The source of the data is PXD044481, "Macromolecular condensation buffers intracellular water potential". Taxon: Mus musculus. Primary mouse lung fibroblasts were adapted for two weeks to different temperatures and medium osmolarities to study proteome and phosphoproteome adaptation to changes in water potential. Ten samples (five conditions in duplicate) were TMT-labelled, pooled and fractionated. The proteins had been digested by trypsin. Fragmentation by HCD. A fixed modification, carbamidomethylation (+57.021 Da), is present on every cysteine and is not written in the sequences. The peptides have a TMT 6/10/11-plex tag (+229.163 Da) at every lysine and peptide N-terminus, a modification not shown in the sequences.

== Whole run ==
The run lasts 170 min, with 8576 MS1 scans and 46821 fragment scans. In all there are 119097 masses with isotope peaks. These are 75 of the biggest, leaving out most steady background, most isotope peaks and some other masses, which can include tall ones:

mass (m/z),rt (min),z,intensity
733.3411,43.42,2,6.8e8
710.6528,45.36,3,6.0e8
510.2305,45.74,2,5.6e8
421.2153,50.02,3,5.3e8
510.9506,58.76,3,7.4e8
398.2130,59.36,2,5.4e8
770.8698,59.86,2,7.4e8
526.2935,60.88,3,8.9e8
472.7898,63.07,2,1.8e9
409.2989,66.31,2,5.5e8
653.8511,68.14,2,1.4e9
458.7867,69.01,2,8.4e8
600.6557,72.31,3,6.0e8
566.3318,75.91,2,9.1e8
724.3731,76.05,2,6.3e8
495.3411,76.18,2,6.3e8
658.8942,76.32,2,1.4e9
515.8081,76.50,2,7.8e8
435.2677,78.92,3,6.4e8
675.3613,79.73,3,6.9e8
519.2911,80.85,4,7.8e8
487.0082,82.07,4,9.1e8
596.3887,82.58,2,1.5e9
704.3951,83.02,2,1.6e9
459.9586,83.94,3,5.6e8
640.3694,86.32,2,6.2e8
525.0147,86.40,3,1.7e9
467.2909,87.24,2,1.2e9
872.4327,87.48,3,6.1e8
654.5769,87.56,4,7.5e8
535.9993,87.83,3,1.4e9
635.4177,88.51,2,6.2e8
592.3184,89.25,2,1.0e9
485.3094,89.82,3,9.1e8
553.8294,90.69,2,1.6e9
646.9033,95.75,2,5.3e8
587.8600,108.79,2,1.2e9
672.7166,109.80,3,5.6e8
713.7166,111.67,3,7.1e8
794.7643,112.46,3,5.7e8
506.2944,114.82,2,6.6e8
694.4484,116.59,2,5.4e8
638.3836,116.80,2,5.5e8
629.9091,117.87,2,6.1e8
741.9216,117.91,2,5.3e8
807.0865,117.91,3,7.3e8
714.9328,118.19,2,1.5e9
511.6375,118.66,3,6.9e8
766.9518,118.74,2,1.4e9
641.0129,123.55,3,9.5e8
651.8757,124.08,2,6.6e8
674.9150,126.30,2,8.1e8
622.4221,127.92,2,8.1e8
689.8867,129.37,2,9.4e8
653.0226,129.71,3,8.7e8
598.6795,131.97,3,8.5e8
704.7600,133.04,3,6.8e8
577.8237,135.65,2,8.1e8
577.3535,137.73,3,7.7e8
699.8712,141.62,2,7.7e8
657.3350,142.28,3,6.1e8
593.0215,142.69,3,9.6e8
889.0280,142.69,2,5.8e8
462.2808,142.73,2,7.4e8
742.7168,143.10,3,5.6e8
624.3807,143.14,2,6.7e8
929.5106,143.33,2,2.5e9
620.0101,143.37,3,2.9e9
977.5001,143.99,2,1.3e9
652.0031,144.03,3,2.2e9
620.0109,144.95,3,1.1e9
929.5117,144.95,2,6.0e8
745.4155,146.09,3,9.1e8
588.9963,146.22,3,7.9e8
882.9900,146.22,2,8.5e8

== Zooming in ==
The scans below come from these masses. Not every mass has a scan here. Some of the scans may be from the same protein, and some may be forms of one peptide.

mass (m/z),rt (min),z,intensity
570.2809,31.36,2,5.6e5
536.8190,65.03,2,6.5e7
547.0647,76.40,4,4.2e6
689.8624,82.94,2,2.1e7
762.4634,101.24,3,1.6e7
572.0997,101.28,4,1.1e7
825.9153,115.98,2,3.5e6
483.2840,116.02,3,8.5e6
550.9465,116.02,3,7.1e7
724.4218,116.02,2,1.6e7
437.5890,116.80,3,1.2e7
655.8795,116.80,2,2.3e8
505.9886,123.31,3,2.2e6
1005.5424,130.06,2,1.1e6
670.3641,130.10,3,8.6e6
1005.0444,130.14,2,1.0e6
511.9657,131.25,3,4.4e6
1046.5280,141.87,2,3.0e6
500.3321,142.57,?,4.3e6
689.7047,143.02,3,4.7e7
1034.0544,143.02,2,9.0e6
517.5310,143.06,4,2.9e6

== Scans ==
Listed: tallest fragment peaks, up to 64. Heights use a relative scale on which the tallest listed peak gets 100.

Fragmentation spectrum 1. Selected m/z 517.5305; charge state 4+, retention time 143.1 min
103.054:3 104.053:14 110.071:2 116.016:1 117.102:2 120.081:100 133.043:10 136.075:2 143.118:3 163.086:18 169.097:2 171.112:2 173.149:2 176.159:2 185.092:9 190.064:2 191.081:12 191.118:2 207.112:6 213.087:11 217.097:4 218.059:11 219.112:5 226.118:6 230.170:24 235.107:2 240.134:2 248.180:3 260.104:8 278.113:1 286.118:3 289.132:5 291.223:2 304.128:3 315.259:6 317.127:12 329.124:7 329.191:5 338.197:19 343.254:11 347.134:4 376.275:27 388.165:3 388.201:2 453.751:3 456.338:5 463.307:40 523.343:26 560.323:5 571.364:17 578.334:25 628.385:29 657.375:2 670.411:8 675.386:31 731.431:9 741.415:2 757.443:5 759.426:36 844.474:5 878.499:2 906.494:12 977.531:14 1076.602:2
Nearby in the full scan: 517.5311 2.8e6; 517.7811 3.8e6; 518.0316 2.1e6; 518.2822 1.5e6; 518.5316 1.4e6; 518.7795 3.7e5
Possible sequences:
* ILDGMFAVCGVPDSK (99%)
From: Histidine--tRNA ligase, cytoplasmic (Hars1, Q61035)
Fragment annotation: 120.081 is immonium F | 463.307 is y2 | 759.426 is b5 | 675.386 is y4 | 628.385 is b4 | 376.275 is y1 | 578.334 is y3 | 230.170 is intact tag | 338.197 is y4++ | 571.364 is b3 | 104.053 is immonium M | 977.531 is b7 | 906.494 is b6 | 317.127 is int. VCG | 218.059 is int. CG | 343.254 is b1 | 213.087 is int. PD | 133.043 is immonium C(cam) | 731.431 is a5 | 185.092 is int. PD-CO | 260.104 is int. VC | 315.259 is a1 | 329.191 is y4-H2O++ | 456.338 is b2 | 219.112 is int. FA | 560.323 is y3-H2O | 143.118 is int. AV-CO | 388.165 is int. AVCG | 741.415 is b5-H2O | 878.499 is a6 | 171.112 is int. AV | 191.118 is int. FA-CO | 657.375 is y4-H2O | 1076.602 is b8 | 190.064 is int. CG-CO

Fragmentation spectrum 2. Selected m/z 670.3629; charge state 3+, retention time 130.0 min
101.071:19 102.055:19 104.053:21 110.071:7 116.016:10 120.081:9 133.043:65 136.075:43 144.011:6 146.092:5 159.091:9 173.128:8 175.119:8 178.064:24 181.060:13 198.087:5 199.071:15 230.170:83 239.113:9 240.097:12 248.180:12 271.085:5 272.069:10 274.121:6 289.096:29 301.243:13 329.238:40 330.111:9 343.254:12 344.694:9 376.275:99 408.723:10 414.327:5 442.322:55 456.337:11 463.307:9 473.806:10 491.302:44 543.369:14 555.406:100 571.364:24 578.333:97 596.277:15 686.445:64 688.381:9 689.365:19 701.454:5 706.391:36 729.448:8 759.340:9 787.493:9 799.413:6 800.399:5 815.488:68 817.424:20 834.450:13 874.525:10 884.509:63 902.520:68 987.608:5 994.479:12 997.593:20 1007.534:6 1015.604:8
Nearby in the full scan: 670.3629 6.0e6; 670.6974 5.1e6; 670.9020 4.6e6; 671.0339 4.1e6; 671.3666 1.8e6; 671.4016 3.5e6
Possible sequences:
* VILMESLCQQSDK (99%)
From: Cytospin-A (Specc1l, Q2KN98)
Fragment annotation: 555.406 is b3 | 376.275 is y1 | 578.333 is y3 | 230.170 is intact tag | 815.488 is b5 | 902.520 is b6 | 133.043 is immonium C(cam) | 686.445 is b4 | 884.509 is b6-H2O | 442.322 is b2 | 491.302 is y2 | 329.238 is b1 | 706.391 is y4 | 289.096 is int. CQ | 104.053 is immonium M | 817.424 is y5-NH3 | 997.593 is b7-H2O | 101.071 is immonium Q | 102.055 is immonium E | 689.365 is y4-NH3 | 301.243 is a1 | 834.450 is y5 | 994.479 is y6 | 408.723 is y5-H2O++ | 874.525 is a6 | 787.493 is a5 | 344.694 is y4-H2O++ | 688.381 is y4-H2O | 1015.604 is b7 | 274.121 is int. LC | 987.608 is a7 | 414.327 is a2

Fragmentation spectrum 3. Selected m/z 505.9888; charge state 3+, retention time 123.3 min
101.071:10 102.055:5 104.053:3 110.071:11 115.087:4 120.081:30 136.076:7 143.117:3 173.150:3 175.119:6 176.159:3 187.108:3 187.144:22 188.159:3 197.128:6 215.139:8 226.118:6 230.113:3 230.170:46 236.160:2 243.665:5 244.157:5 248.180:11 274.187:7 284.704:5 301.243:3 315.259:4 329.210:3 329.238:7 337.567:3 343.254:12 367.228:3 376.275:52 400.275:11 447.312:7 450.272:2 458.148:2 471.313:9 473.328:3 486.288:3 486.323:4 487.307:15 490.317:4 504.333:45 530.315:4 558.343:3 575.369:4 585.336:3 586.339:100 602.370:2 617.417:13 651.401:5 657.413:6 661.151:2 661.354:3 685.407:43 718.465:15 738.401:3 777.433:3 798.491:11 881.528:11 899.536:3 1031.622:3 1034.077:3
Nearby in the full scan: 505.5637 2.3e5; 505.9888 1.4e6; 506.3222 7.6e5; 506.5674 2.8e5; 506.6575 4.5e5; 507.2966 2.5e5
Possible sequences:
* LQDVITLQK (99%)
From: Immunoglobulin superfamily DCC subclass member 4 (Igdcc4, Q9EQS9)
Fragment annotation: 586.339 is b3 | 376.275 is y1 | 230.170 is intact tag | 504.333 is y2 | 685.407 is b4 | 187.144 is int. IT-CO | 487.307 is y2-NH3 | 718.465 is y4 | 617.417 is y3 | 343.254 is b1 | 881.528 is b6-H2O | 798.491 is b5 | 101.071 is immonium Q | 471.313 is b2 | 215.139 is int. IT | 197.128 is int. IT-H2O | 657.413 is a4 | 244.157 is y2-NH3++ | 315.259 is a1 | 486.323 is y2-H2O | 558.343 is a3 | 899.536 is b6

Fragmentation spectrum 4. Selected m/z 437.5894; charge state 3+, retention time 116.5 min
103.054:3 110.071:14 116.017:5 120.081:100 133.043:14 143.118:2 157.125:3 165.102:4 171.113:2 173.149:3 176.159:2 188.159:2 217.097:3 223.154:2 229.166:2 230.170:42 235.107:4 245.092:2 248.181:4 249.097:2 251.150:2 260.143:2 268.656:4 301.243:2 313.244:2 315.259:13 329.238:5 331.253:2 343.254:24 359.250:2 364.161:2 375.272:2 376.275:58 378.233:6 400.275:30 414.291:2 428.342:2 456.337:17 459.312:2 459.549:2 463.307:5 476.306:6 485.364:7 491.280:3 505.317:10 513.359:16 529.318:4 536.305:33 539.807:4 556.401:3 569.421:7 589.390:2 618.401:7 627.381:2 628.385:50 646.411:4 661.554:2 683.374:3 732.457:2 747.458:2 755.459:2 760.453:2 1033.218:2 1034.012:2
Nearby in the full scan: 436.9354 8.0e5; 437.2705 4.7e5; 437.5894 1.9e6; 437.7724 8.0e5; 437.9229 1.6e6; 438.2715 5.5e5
Possible sequences:
* IGLDFCK (99%)
From: ATP-dependent RNA helicase DDX3X (Ddx3x, Q62167) (or a close relative)
Fragment annotation: 120.081 is immonium F | 376.275 is y1 | 628.385 is b4 | 230.170 is intact tag | 536.305 is y2 | 400.275 is b2 | 343.254 is b1 | 513.359 is b3 | 133.043 is immonium C(cam) | 315.259 is a1 | 485.364 is a3 | 268.656 is y2++ | 683.374 is y3 | 171.113 is int. GL | 143.118 is int. GL-CO | 260.143 is y2-NH3++ | 359.250 is y1-NH3

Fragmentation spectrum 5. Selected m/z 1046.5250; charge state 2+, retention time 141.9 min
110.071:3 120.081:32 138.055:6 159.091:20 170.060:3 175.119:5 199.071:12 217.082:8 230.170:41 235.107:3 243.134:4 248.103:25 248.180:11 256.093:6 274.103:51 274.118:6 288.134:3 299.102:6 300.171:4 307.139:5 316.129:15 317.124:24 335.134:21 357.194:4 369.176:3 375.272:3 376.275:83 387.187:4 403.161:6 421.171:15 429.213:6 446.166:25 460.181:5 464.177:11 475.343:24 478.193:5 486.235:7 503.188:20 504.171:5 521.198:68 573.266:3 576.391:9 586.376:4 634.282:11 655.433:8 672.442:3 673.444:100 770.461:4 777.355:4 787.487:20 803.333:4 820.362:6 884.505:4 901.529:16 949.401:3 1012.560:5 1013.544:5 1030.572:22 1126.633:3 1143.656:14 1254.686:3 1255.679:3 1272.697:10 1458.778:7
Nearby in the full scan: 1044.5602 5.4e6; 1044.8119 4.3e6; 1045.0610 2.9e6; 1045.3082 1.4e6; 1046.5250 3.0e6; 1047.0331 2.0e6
Possible sequences: no reliable match

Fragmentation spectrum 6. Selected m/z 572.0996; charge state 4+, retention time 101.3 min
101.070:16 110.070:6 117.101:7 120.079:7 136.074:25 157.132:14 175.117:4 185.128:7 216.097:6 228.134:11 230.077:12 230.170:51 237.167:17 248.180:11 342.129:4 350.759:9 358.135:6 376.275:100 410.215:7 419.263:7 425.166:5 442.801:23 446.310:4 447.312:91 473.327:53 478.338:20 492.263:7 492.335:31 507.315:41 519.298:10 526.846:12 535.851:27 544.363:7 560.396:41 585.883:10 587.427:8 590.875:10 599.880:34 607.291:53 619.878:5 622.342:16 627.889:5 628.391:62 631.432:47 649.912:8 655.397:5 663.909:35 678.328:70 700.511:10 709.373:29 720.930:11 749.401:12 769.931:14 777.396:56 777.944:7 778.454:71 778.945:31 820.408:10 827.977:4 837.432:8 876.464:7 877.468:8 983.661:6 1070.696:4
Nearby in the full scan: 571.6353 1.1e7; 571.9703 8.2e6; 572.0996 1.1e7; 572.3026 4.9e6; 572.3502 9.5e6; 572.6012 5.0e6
Possible sequences:
* KLPSVSQGANDVALAK (99%)
From: Cytospin-A (Specc1l, Q2KN98)
Fragment annotation: 376.275 is y1 | 447.312 is y2 | 628.391 is b8++ | 230.170 is intact tag | 631.432 is y4 | 560.396 is y3 | 663.909 is b9++ | 599.880 is b7++ | 492.335 is b5++ | 535.851 is b6++ | 442.801 is b4++ | 101.070 is immonium Q | 157.132 is int. AL-CO | 769.931 is b11-NH3++ | 230.077 is int. ND | 526.846 is b6-H2O++ | 720.930 is b10++ | 590.875 is b7-H2O++ | 700.511 is b2 | 350.759 is b2++ | 587.427 is b1 | 185.128 is int. AL | 358.135 is int. GAND | 216.097 is int. SQ | 983.661 is b5 | 655.397 is b9-NH3++ | 619.878 is b8-NH3++ | 1070.696 is b6 | 827.977 is b12++
Probable co-eluting peptide: FDDAVVQSDMK (3+, m/z 571.64): 492.263 is b2 | 507.315 is y2 | 607.291 is b3 | 622.342 is y3 | 678.328 is b4 | 709.373 is y4 | 777.396 is b5 | 837.432 is y5 | 876.464 is b6

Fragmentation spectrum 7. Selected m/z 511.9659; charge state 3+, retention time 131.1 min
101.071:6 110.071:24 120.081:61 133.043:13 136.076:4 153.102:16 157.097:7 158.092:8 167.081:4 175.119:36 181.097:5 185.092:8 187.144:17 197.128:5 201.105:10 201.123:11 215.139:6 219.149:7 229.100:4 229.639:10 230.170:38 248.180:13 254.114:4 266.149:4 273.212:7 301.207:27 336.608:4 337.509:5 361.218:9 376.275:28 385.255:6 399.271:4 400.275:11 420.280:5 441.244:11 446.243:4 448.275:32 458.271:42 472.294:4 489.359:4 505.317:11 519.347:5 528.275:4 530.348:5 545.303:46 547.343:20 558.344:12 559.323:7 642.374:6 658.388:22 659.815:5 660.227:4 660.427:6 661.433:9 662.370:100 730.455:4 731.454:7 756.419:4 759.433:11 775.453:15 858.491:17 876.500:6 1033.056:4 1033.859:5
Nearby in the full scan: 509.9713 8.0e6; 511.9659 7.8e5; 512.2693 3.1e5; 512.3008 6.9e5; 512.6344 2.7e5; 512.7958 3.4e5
Possible sequences:
* AFVDLTLSPSVR (99%)
From: Solute carrier family 12 member 9 (Slc12a9, Q99MR3)
Fragment annotation: 662.370 is b4 | 120.081 is immonium F | 545.303 is y5 | 458.271 is y4 | 230.170 is intact tag | 175.119 is y1 | 448.275 is b2 | 301.207 is b1 | 658.388 is y6 | 547.343 is b3 | 858.491 is b6-H2O | 187.144 is int. LT-CO | 775.453 is b5 | 759.433 is y7 | 201.123 is int. LS | 441.244 is y4-NH3 | 229.639 is y4++ | 361.218 is y3 | 158.092 is y1-NH3 | 185.092 is int. SP | 157.097 is int. SP-CO | 273.212 is a1 | 876.500 is b6 | 215.139 is int. LT | 197.128 is int. LT-H2O | 519.347 is a3 | 420.280 is a2 | 528.275 is y5-NH3 | 167.081 is int. SP-H2O

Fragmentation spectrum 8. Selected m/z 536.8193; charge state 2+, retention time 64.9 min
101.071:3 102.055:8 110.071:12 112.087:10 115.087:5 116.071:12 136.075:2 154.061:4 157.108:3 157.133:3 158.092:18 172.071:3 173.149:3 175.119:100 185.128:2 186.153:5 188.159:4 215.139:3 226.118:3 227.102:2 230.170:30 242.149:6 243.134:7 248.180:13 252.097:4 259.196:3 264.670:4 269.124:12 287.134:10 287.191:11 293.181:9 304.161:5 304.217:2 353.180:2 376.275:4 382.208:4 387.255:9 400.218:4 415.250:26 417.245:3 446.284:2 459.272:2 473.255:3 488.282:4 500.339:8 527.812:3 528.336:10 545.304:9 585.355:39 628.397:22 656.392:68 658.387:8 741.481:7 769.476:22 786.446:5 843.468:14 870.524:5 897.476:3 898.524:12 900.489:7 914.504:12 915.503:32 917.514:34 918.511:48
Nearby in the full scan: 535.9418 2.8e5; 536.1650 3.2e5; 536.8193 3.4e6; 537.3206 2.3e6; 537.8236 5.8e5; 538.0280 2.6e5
Possible sequences:
* GQLGALER (99%)
From: Angiopoietin-related protein 4 (Angptl4, Q9Z1P8)
Fragment annotation: 175.119 is y1 | 656.392 is b5 | 585.355 is b4 | 230.170 is intact tag | 415.250 is b2 | 769.476 is b6 | 628.397 is a5 | 158.092 is y1-NH3 | 898.524 is b7 | 287.191 is b1 | 112.087 is immonium R-NH3 | 287.134 is y2-NH3 | 528.336 is b3 | 545.304 is y5 | 387.255 is a2 | 102.055 is immonium E | 658.387 is y6 | 500.339 is a3 | 243.134 is int. LE | 741.481 is a6 | 242.149 is int. QL | 304.161 is y2 | 870.524 is a7 | 786.446 is y7 | 400.218 is y3-NH3 | 488.282 is y4 | 527.812 is precursor-H2O++ | 259.196 is a1 | 101.071 is immonium Q | 157.108 is y1-H2O | 417.245 is y3 | 215.139 is int. LE-CO | 157.133 is int. AL-CO | 185.128 is int. AL

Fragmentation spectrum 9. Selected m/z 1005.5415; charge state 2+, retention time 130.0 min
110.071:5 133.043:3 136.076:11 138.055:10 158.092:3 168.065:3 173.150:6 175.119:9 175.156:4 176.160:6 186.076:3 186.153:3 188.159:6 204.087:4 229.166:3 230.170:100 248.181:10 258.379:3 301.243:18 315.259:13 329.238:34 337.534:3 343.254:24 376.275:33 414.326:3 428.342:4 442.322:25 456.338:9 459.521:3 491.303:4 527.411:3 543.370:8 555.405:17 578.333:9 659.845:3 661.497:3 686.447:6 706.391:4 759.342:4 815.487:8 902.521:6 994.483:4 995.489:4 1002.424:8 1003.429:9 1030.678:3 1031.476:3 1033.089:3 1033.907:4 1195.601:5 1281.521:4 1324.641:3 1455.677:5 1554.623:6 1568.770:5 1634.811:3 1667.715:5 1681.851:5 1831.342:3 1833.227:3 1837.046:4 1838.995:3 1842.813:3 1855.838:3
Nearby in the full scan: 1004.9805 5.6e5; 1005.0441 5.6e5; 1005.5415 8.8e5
Compared with scan 2, this peptide measures about 1.00 Da heavier. Shared peaks include scan 2's b3, b4, b5, b6, y1, y2, y3 and y4.
Possible sequences:
* VILMESLCQ(+0.98)QSDK (80%)
* VILMESLCQQSDK as its M+1 isotope (5%)
* another sequence or form (15%)
The 1 Da shift has two readings: isotope or deamidation.
From: Cytospin-A (Specc1l, Q2KN98)
Fragment annotation, taking the likeliest candidate: 230.170 is intact tag | 329.238 is b1 | 376.275 is y1 | 442.322 is b2 | 301.243 is a1 | 555.405 is b3 | 578.333 is y3 | 815.487 is b5 | 902.521 is b6 | 686.447 is b4 | 1681.851 is y12 | 1568.770 is y11 | 1455.677 is y10 | 491.303 is y2 | 706.391 is y4 | 414.326 is a2 | 1324.641 is y9 | 133.043 is immonium C(cam) | 1634.811 is b12 | 527.411 is a3

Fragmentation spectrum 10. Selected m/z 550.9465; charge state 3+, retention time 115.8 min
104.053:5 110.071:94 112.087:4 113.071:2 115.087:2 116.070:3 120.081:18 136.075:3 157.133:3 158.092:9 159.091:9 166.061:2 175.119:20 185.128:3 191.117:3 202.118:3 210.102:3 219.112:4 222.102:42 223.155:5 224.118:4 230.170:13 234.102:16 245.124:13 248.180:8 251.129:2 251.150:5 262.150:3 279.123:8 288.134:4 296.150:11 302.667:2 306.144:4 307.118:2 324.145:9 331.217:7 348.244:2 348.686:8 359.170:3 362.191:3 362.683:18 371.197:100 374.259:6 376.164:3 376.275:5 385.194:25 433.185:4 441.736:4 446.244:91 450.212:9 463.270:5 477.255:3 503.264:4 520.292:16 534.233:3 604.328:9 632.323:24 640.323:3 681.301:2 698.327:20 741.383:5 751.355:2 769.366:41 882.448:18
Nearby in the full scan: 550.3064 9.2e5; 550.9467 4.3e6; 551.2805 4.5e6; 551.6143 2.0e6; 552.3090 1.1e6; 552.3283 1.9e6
Possible sequences:
* TDWHLAFTGMSR (99%)
From: Protein PRRC1 (Prrc1, Q3UPH1)
Fragment annotation: 110.071 is immonium H | 446.244 is b2 | 769.366 is y7 | 385.194 is b4++ | 632.323 is b3 | 698.327 is y6 | 175.119 is y1 | 882.448 is y8 | 120.081 is immonium F | 230.170 is intact tag | 245.124 is y2-NH3 | 296.150 is int. WH-CO | 450.212 is y4 | 604.328 is a3 | 324.145 is int. WH | 158.092 is y1-NH3 | 159.091 is immonium W | 331.217 is b1 | 104.053 is immonium M | 223.155 is int. HL-CO | 251.150 is int. HL | 288.134 is int. FTG-H2O | 433.185 is y4-NH3 | 441.736 is b5++ | 112.087 is immonium R-NH3 | 219.112 is int. AF | 306.144 is int. FTG | 185.128 is int. LA | 191.117 is int. AF-CO | 534.233 is y5-NH3 | 262.150 is y2 | 376.164 is y3-NH3 | 157.133 is int. LA-CO | 477.255 is b6++ | 751.355 is y7-H2O | 681.301 is y6-NH3

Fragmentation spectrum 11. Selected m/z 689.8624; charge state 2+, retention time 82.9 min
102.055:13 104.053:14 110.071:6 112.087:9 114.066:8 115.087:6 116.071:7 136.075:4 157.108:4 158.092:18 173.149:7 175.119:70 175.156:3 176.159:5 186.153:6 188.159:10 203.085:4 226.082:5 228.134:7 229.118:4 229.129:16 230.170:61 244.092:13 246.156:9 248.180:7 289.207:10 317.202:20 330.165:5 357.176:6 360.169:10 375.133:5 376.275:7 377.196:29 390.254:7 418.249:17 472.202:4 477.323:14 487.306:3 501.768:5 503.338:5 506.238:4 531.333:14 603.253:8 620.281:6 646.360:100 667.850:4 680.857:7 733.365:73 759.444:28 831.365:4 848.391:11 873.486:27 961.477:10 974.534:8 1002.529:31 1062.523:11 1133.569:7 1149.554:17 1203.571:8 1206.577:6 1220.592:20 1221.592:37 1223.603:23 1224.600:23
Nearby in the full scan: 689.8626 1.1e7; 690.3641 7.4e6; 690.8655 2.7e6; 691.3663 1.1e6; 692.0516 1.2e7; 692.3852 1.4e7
Possible sequences:
* STLDINEMAR (99%)
From: Cytospin-A (Specc1l, Q2KN98)
Fragment annotation: 646.360 is b4 | 733.365 is y6 | 175.119 is y1 | 230.170 is intact tag | 1002.529 is b7 | 377.196 is y3 | 759.444 is b5 | 873.486 is b6 | 317.202 is b1 | 158.092 is y1-NH3 | 418.249 is b2 | 229.129 is y2-NH3 | 104.053 is immonium M | 531.333 is b3 | 244.092 is int. NE | 102.055 is immonium E | 848.391 is y7 | 1062.523 is y9 | 289.207 is a1 | 360.169 is y3-NH3 | 961.477 is y8 | 112.087 is immonium R-NH3 | 246.156 is y2 | 974.534 is a7 | 603.253 is y5-NH3 | 1133.569 is b8 | 680.857 is precursor-H2O++ | 228.134 is int. IN | 390.254 is a2 | 620.281 is y5 | 357.176 is int. INE | 503.338 is a3 | 375.133 is int. NEM | 330.165 is int. TLD | 226.082 is int. NE-H2O | 203.085 is int. MA | 506.238 is y4 | 472.202 is int. DINE | 831.365 is y7-NH3 | 229.118 is int. LD | 157.108 is y1-H2O

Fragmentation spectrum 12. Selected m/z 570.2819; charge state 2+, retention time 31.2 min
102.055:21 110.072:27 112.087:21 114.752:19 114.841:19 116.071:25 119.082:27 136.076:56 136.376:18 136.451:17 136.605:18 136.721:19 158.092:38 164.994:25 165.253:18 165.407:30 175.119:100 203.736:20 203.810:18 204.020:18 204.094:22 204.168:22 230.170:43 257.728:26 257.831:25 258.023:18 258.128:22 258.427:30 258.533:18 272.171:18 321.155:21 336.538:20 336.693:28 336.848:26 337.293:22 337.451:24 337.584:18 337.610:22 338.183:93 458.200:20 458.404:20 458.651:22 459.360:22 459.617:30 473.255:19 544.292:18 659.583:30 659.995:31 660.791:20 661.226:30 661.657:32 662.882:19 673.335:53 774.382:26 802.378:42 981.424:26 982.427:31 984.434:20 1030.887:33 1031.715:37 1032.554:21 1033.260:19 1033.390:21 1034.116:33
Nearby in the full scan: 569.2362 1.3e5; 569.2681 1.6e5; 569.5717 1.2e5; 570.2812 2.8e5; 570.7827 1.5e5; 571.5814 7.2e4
Possible sequences:
* ENAEEYR (95%)
From: Prolyl 3-hydroxylase 1 (P3h1, Q3V1T4)
Fragment annotation: 175.119 is y1 | 338.183 is y2 | 136.076 is immonium Y | 673.335 is b4 | 230.170 is intact tag | 802.378 is b5 | 158.092 is y1-NH3 | 774.382 is a5 | 112.087 is immonium R-NH3 | 102.055 is immonium E | 321.155 is y2-NH3 | 473.255 is b2 | 544.292 is b3

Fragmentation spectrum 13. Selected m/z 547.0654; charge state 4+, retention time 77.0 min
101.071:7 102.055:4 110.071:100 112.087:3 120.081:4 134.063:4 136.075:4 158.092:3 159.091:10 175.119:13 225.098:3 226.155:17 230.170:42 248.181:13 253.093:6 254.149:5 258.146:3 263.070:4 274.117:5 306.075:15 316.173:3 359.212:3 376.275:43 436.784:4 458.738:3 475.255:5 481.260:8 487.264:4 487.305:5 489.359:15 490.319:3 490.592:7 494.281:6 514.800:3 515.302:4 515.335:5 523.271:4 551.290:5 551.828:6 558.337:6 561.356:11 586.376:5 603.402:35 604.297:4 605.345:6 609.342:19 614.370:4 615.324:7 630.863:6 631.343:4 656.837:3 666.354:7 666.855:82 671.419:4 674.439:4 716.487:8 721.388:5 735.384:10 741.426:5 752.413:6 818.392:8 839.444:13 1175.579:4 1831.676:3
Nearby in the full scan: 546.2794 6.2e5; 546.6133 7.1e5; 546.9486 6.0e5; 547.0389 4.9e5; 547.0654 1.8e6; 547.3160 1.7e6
Possible sequences:
* EGVKTEN(+0.98)DHINLK (98%)
From: Small ubiquitin-related modifier 3 (Sumo3, Q9Z172)
Fragment annotation: 110.071 is immonium H | 666.855 is b8++ | 376.275 is y1 | 230.170 is intact tag | 603.402 is y3 | 609.342 is b7++ | 489.359 is y2 | 735.384 is b9++ | 716.487 is y4 | 490.592 is b9+++ | 253.093 is int. DH | 551.828 is b6++ | 487.305 is b5++ | 586.376 is y3-NH3 | 102.055 is immonium E | 515.302 is b3 | 436.784 is b4++ | 225.098 is int. DH-CO | 359.212 is b1

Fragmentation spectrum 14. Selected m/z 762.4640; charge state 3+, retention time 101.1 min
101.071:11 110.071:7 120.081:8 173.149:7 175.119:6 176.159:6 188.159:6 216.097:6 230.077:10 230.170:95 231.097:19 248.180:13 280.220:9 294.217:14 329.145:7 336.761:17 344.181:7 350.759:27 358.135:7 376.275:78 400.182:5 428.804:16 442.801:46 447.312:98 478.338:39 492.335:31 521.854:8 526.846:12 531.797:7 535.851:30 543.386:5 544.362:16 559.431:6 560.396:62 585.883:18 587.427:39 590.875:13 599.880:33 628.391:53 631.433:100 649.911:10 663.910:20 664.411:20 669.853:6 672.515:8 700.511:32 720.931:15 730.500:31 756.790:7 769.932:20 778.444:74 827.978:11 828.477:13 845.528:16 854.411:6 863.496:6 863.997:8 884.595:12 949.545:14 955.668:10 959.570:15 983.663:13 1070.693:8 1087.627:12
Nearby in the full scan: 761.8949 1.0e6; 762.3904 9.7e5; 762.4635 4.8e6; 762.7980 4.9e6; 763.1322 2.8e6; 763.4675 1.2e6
The same neutral mass as scan 6, at another charge and at about the same time. Shared peaks include that scan's b8++, b9++, b10++, b12++, y1, y2, y3 and y4.
Possible sequences:
* KLPSVSQGANDVALAK (99%)
From: Cytospin-A (Specc1l, Q2KN98)
Fragment annotation: 631.433 is y4 | 447.312 is y2 | 230.170 is intact tag | 376.275 is y1 | 778.444 is b11++ | 560.396 is y3 | 628.391 is b8++ | 442.801 is b4++ | 587.427 is b1 | 599.880 is b7++ | 700.511 is b2 | 492.335 is b5++ | 730.500 is y5 | 535.851 is b6++ | 350.759 is b2++ | 769.932 is b11-NH3++ | 664.411 is b9++ isotope | 663.910 is b9++ | 845.528 is y6 | 720.931 is b10++ | 959.570 is y7 | 294.217 is b1++ | 828.477 is b12++ isotope | 590.875 is b7-H2O++ | 983.663 is b5 | 884.595 is b4 | 1087.627 is y9 | 526.846 is b6-H2O++ | 827.978 is b12++ | 101.071 is immonium Q | 955.668 is a5 | 230.077 is int. ND | 1070.693 is b6 | 672.515 is a2 | 863.997 is b13++ isotope | 329.145 is int. NDV | 756.790 is precursor-NH3+++ | 358.135 is int. GAND | 216.097 is int. SQ | 559.431 is a1 | 863.496 is b13++ | 400.182 is int. ANDV

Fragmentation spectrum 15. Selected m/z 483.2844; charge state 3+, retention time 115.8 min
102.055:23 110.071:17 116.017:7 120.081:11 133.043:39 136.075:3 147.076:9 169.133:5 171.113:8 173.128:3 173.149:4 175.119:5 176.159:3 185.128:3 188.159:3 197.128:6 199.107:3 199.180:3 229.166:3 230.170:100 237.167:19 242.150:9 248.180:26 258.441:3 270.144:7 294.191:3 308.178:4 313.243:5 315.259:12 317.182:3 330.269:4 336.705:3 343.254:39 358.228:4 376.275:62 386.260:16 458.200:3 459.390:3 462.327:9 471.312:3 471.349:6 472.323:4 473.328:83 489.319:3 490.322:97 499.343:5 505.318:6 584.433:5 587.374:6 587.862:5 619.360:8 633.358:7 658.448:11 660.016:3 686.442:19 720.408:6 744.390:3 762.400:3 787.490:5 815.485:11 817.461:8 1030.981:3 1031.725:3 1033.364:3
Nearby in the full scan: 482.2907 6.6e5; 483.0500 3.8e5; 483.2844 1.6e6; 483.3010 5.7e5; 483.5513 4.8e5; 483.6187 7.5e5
Possible sequences:
* LFPVECPK (99%)
From: Peptidylprolyl isomerase domain and WD repeat-containing protein 1 (Ppwd1, Q8CEC6)
Fragment annotation: 230.170 is intact tag | 490.322 is b2 | 473.328 is y2 | 376.275 is y1 | 343.254 is b1 | 133.043 is immonium C(cam) | 102.055 is immonium E | 686.442 is b4 | 237.167 is y2++ | 315.259 is a1 | 815.485 is b5 | 120.081 is immonium F | 658.448 is a4 | 462.327 is a2 | 633.358 is y3 | 587.374 is b3 | 197.128 is int. PV | 787.490 is a5 | 169.133 is int. PV-CO | 762.400 is y4 | 744.390 is y4-H2O | 317.182 is y3++

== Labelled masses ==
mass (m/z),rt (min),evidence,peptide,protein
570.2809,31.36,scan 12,ENAEEYR,P3h1
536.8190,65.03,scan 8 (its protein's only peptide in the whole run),GQLGALER,Angptl4 (rests on one peptide)
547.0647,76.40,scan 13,EGVKTEN(+0.98)DHINLK,Sumo3
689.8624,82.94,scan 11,STLDINEMAR,Specc1l
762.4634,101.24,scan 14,KLPSVSQGANDVALAK,Specc1l
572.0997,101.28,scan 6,KLPSVSQGANDVALAK,Specc1l
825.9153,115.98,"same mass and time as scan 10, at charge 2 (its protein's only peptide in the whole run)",TDWHLAFTGMSR,Prrc1 (rests on one peptide)
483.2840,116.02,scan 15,LFPVECPK,Ppwd1
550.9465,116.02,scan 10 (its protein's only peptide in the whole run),TDWHLAFTGMSR,Prrc1 (rests on one peptide)
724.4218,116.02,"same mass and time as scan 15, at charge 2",LFPVECPK,Ppwd1
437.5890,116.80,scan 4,IGLDFCK,Ddx3x (or a close relative)
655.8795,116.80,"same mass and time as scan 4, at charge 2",IGLDFCK,Ddx3x (or a close relative)
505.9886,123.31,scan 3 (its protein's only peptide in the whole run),LQDVITLQK,Igdcc4 (rests on one peptide)
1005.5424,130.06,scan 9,VILMESLCQ(+0.98)QSDK (uncertain),Specc1l
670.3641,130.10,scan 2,VILMESLCQQSDK,Specc1l
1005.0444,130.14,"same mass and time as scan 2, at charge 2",VILMESLCQQSDK,Specc1l
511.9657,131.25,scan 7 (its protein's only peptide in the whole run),AFVDLTLSPSVR,Slc12a9 (rests on one peptide)
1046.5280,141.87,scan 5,unassigned,-
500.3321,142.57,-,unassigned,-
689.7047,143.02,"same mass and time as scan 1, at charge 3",ILDGMFAVCGVPDSK,Hars1
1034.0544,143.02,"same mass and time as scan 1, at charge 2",ILDGMFAVCGVPDSK,Hars1
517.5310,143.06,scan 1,ILDGMFAVCGVPDSK,Hars1

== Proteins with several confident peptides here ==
- Scans 2, 6, 9, 11 and 14: 3 peptides of Cytospin-A (Specc1l, Q2KN98). These scans cover residues 137-152, 444-456 and 1087-1096 of its 1118 residues.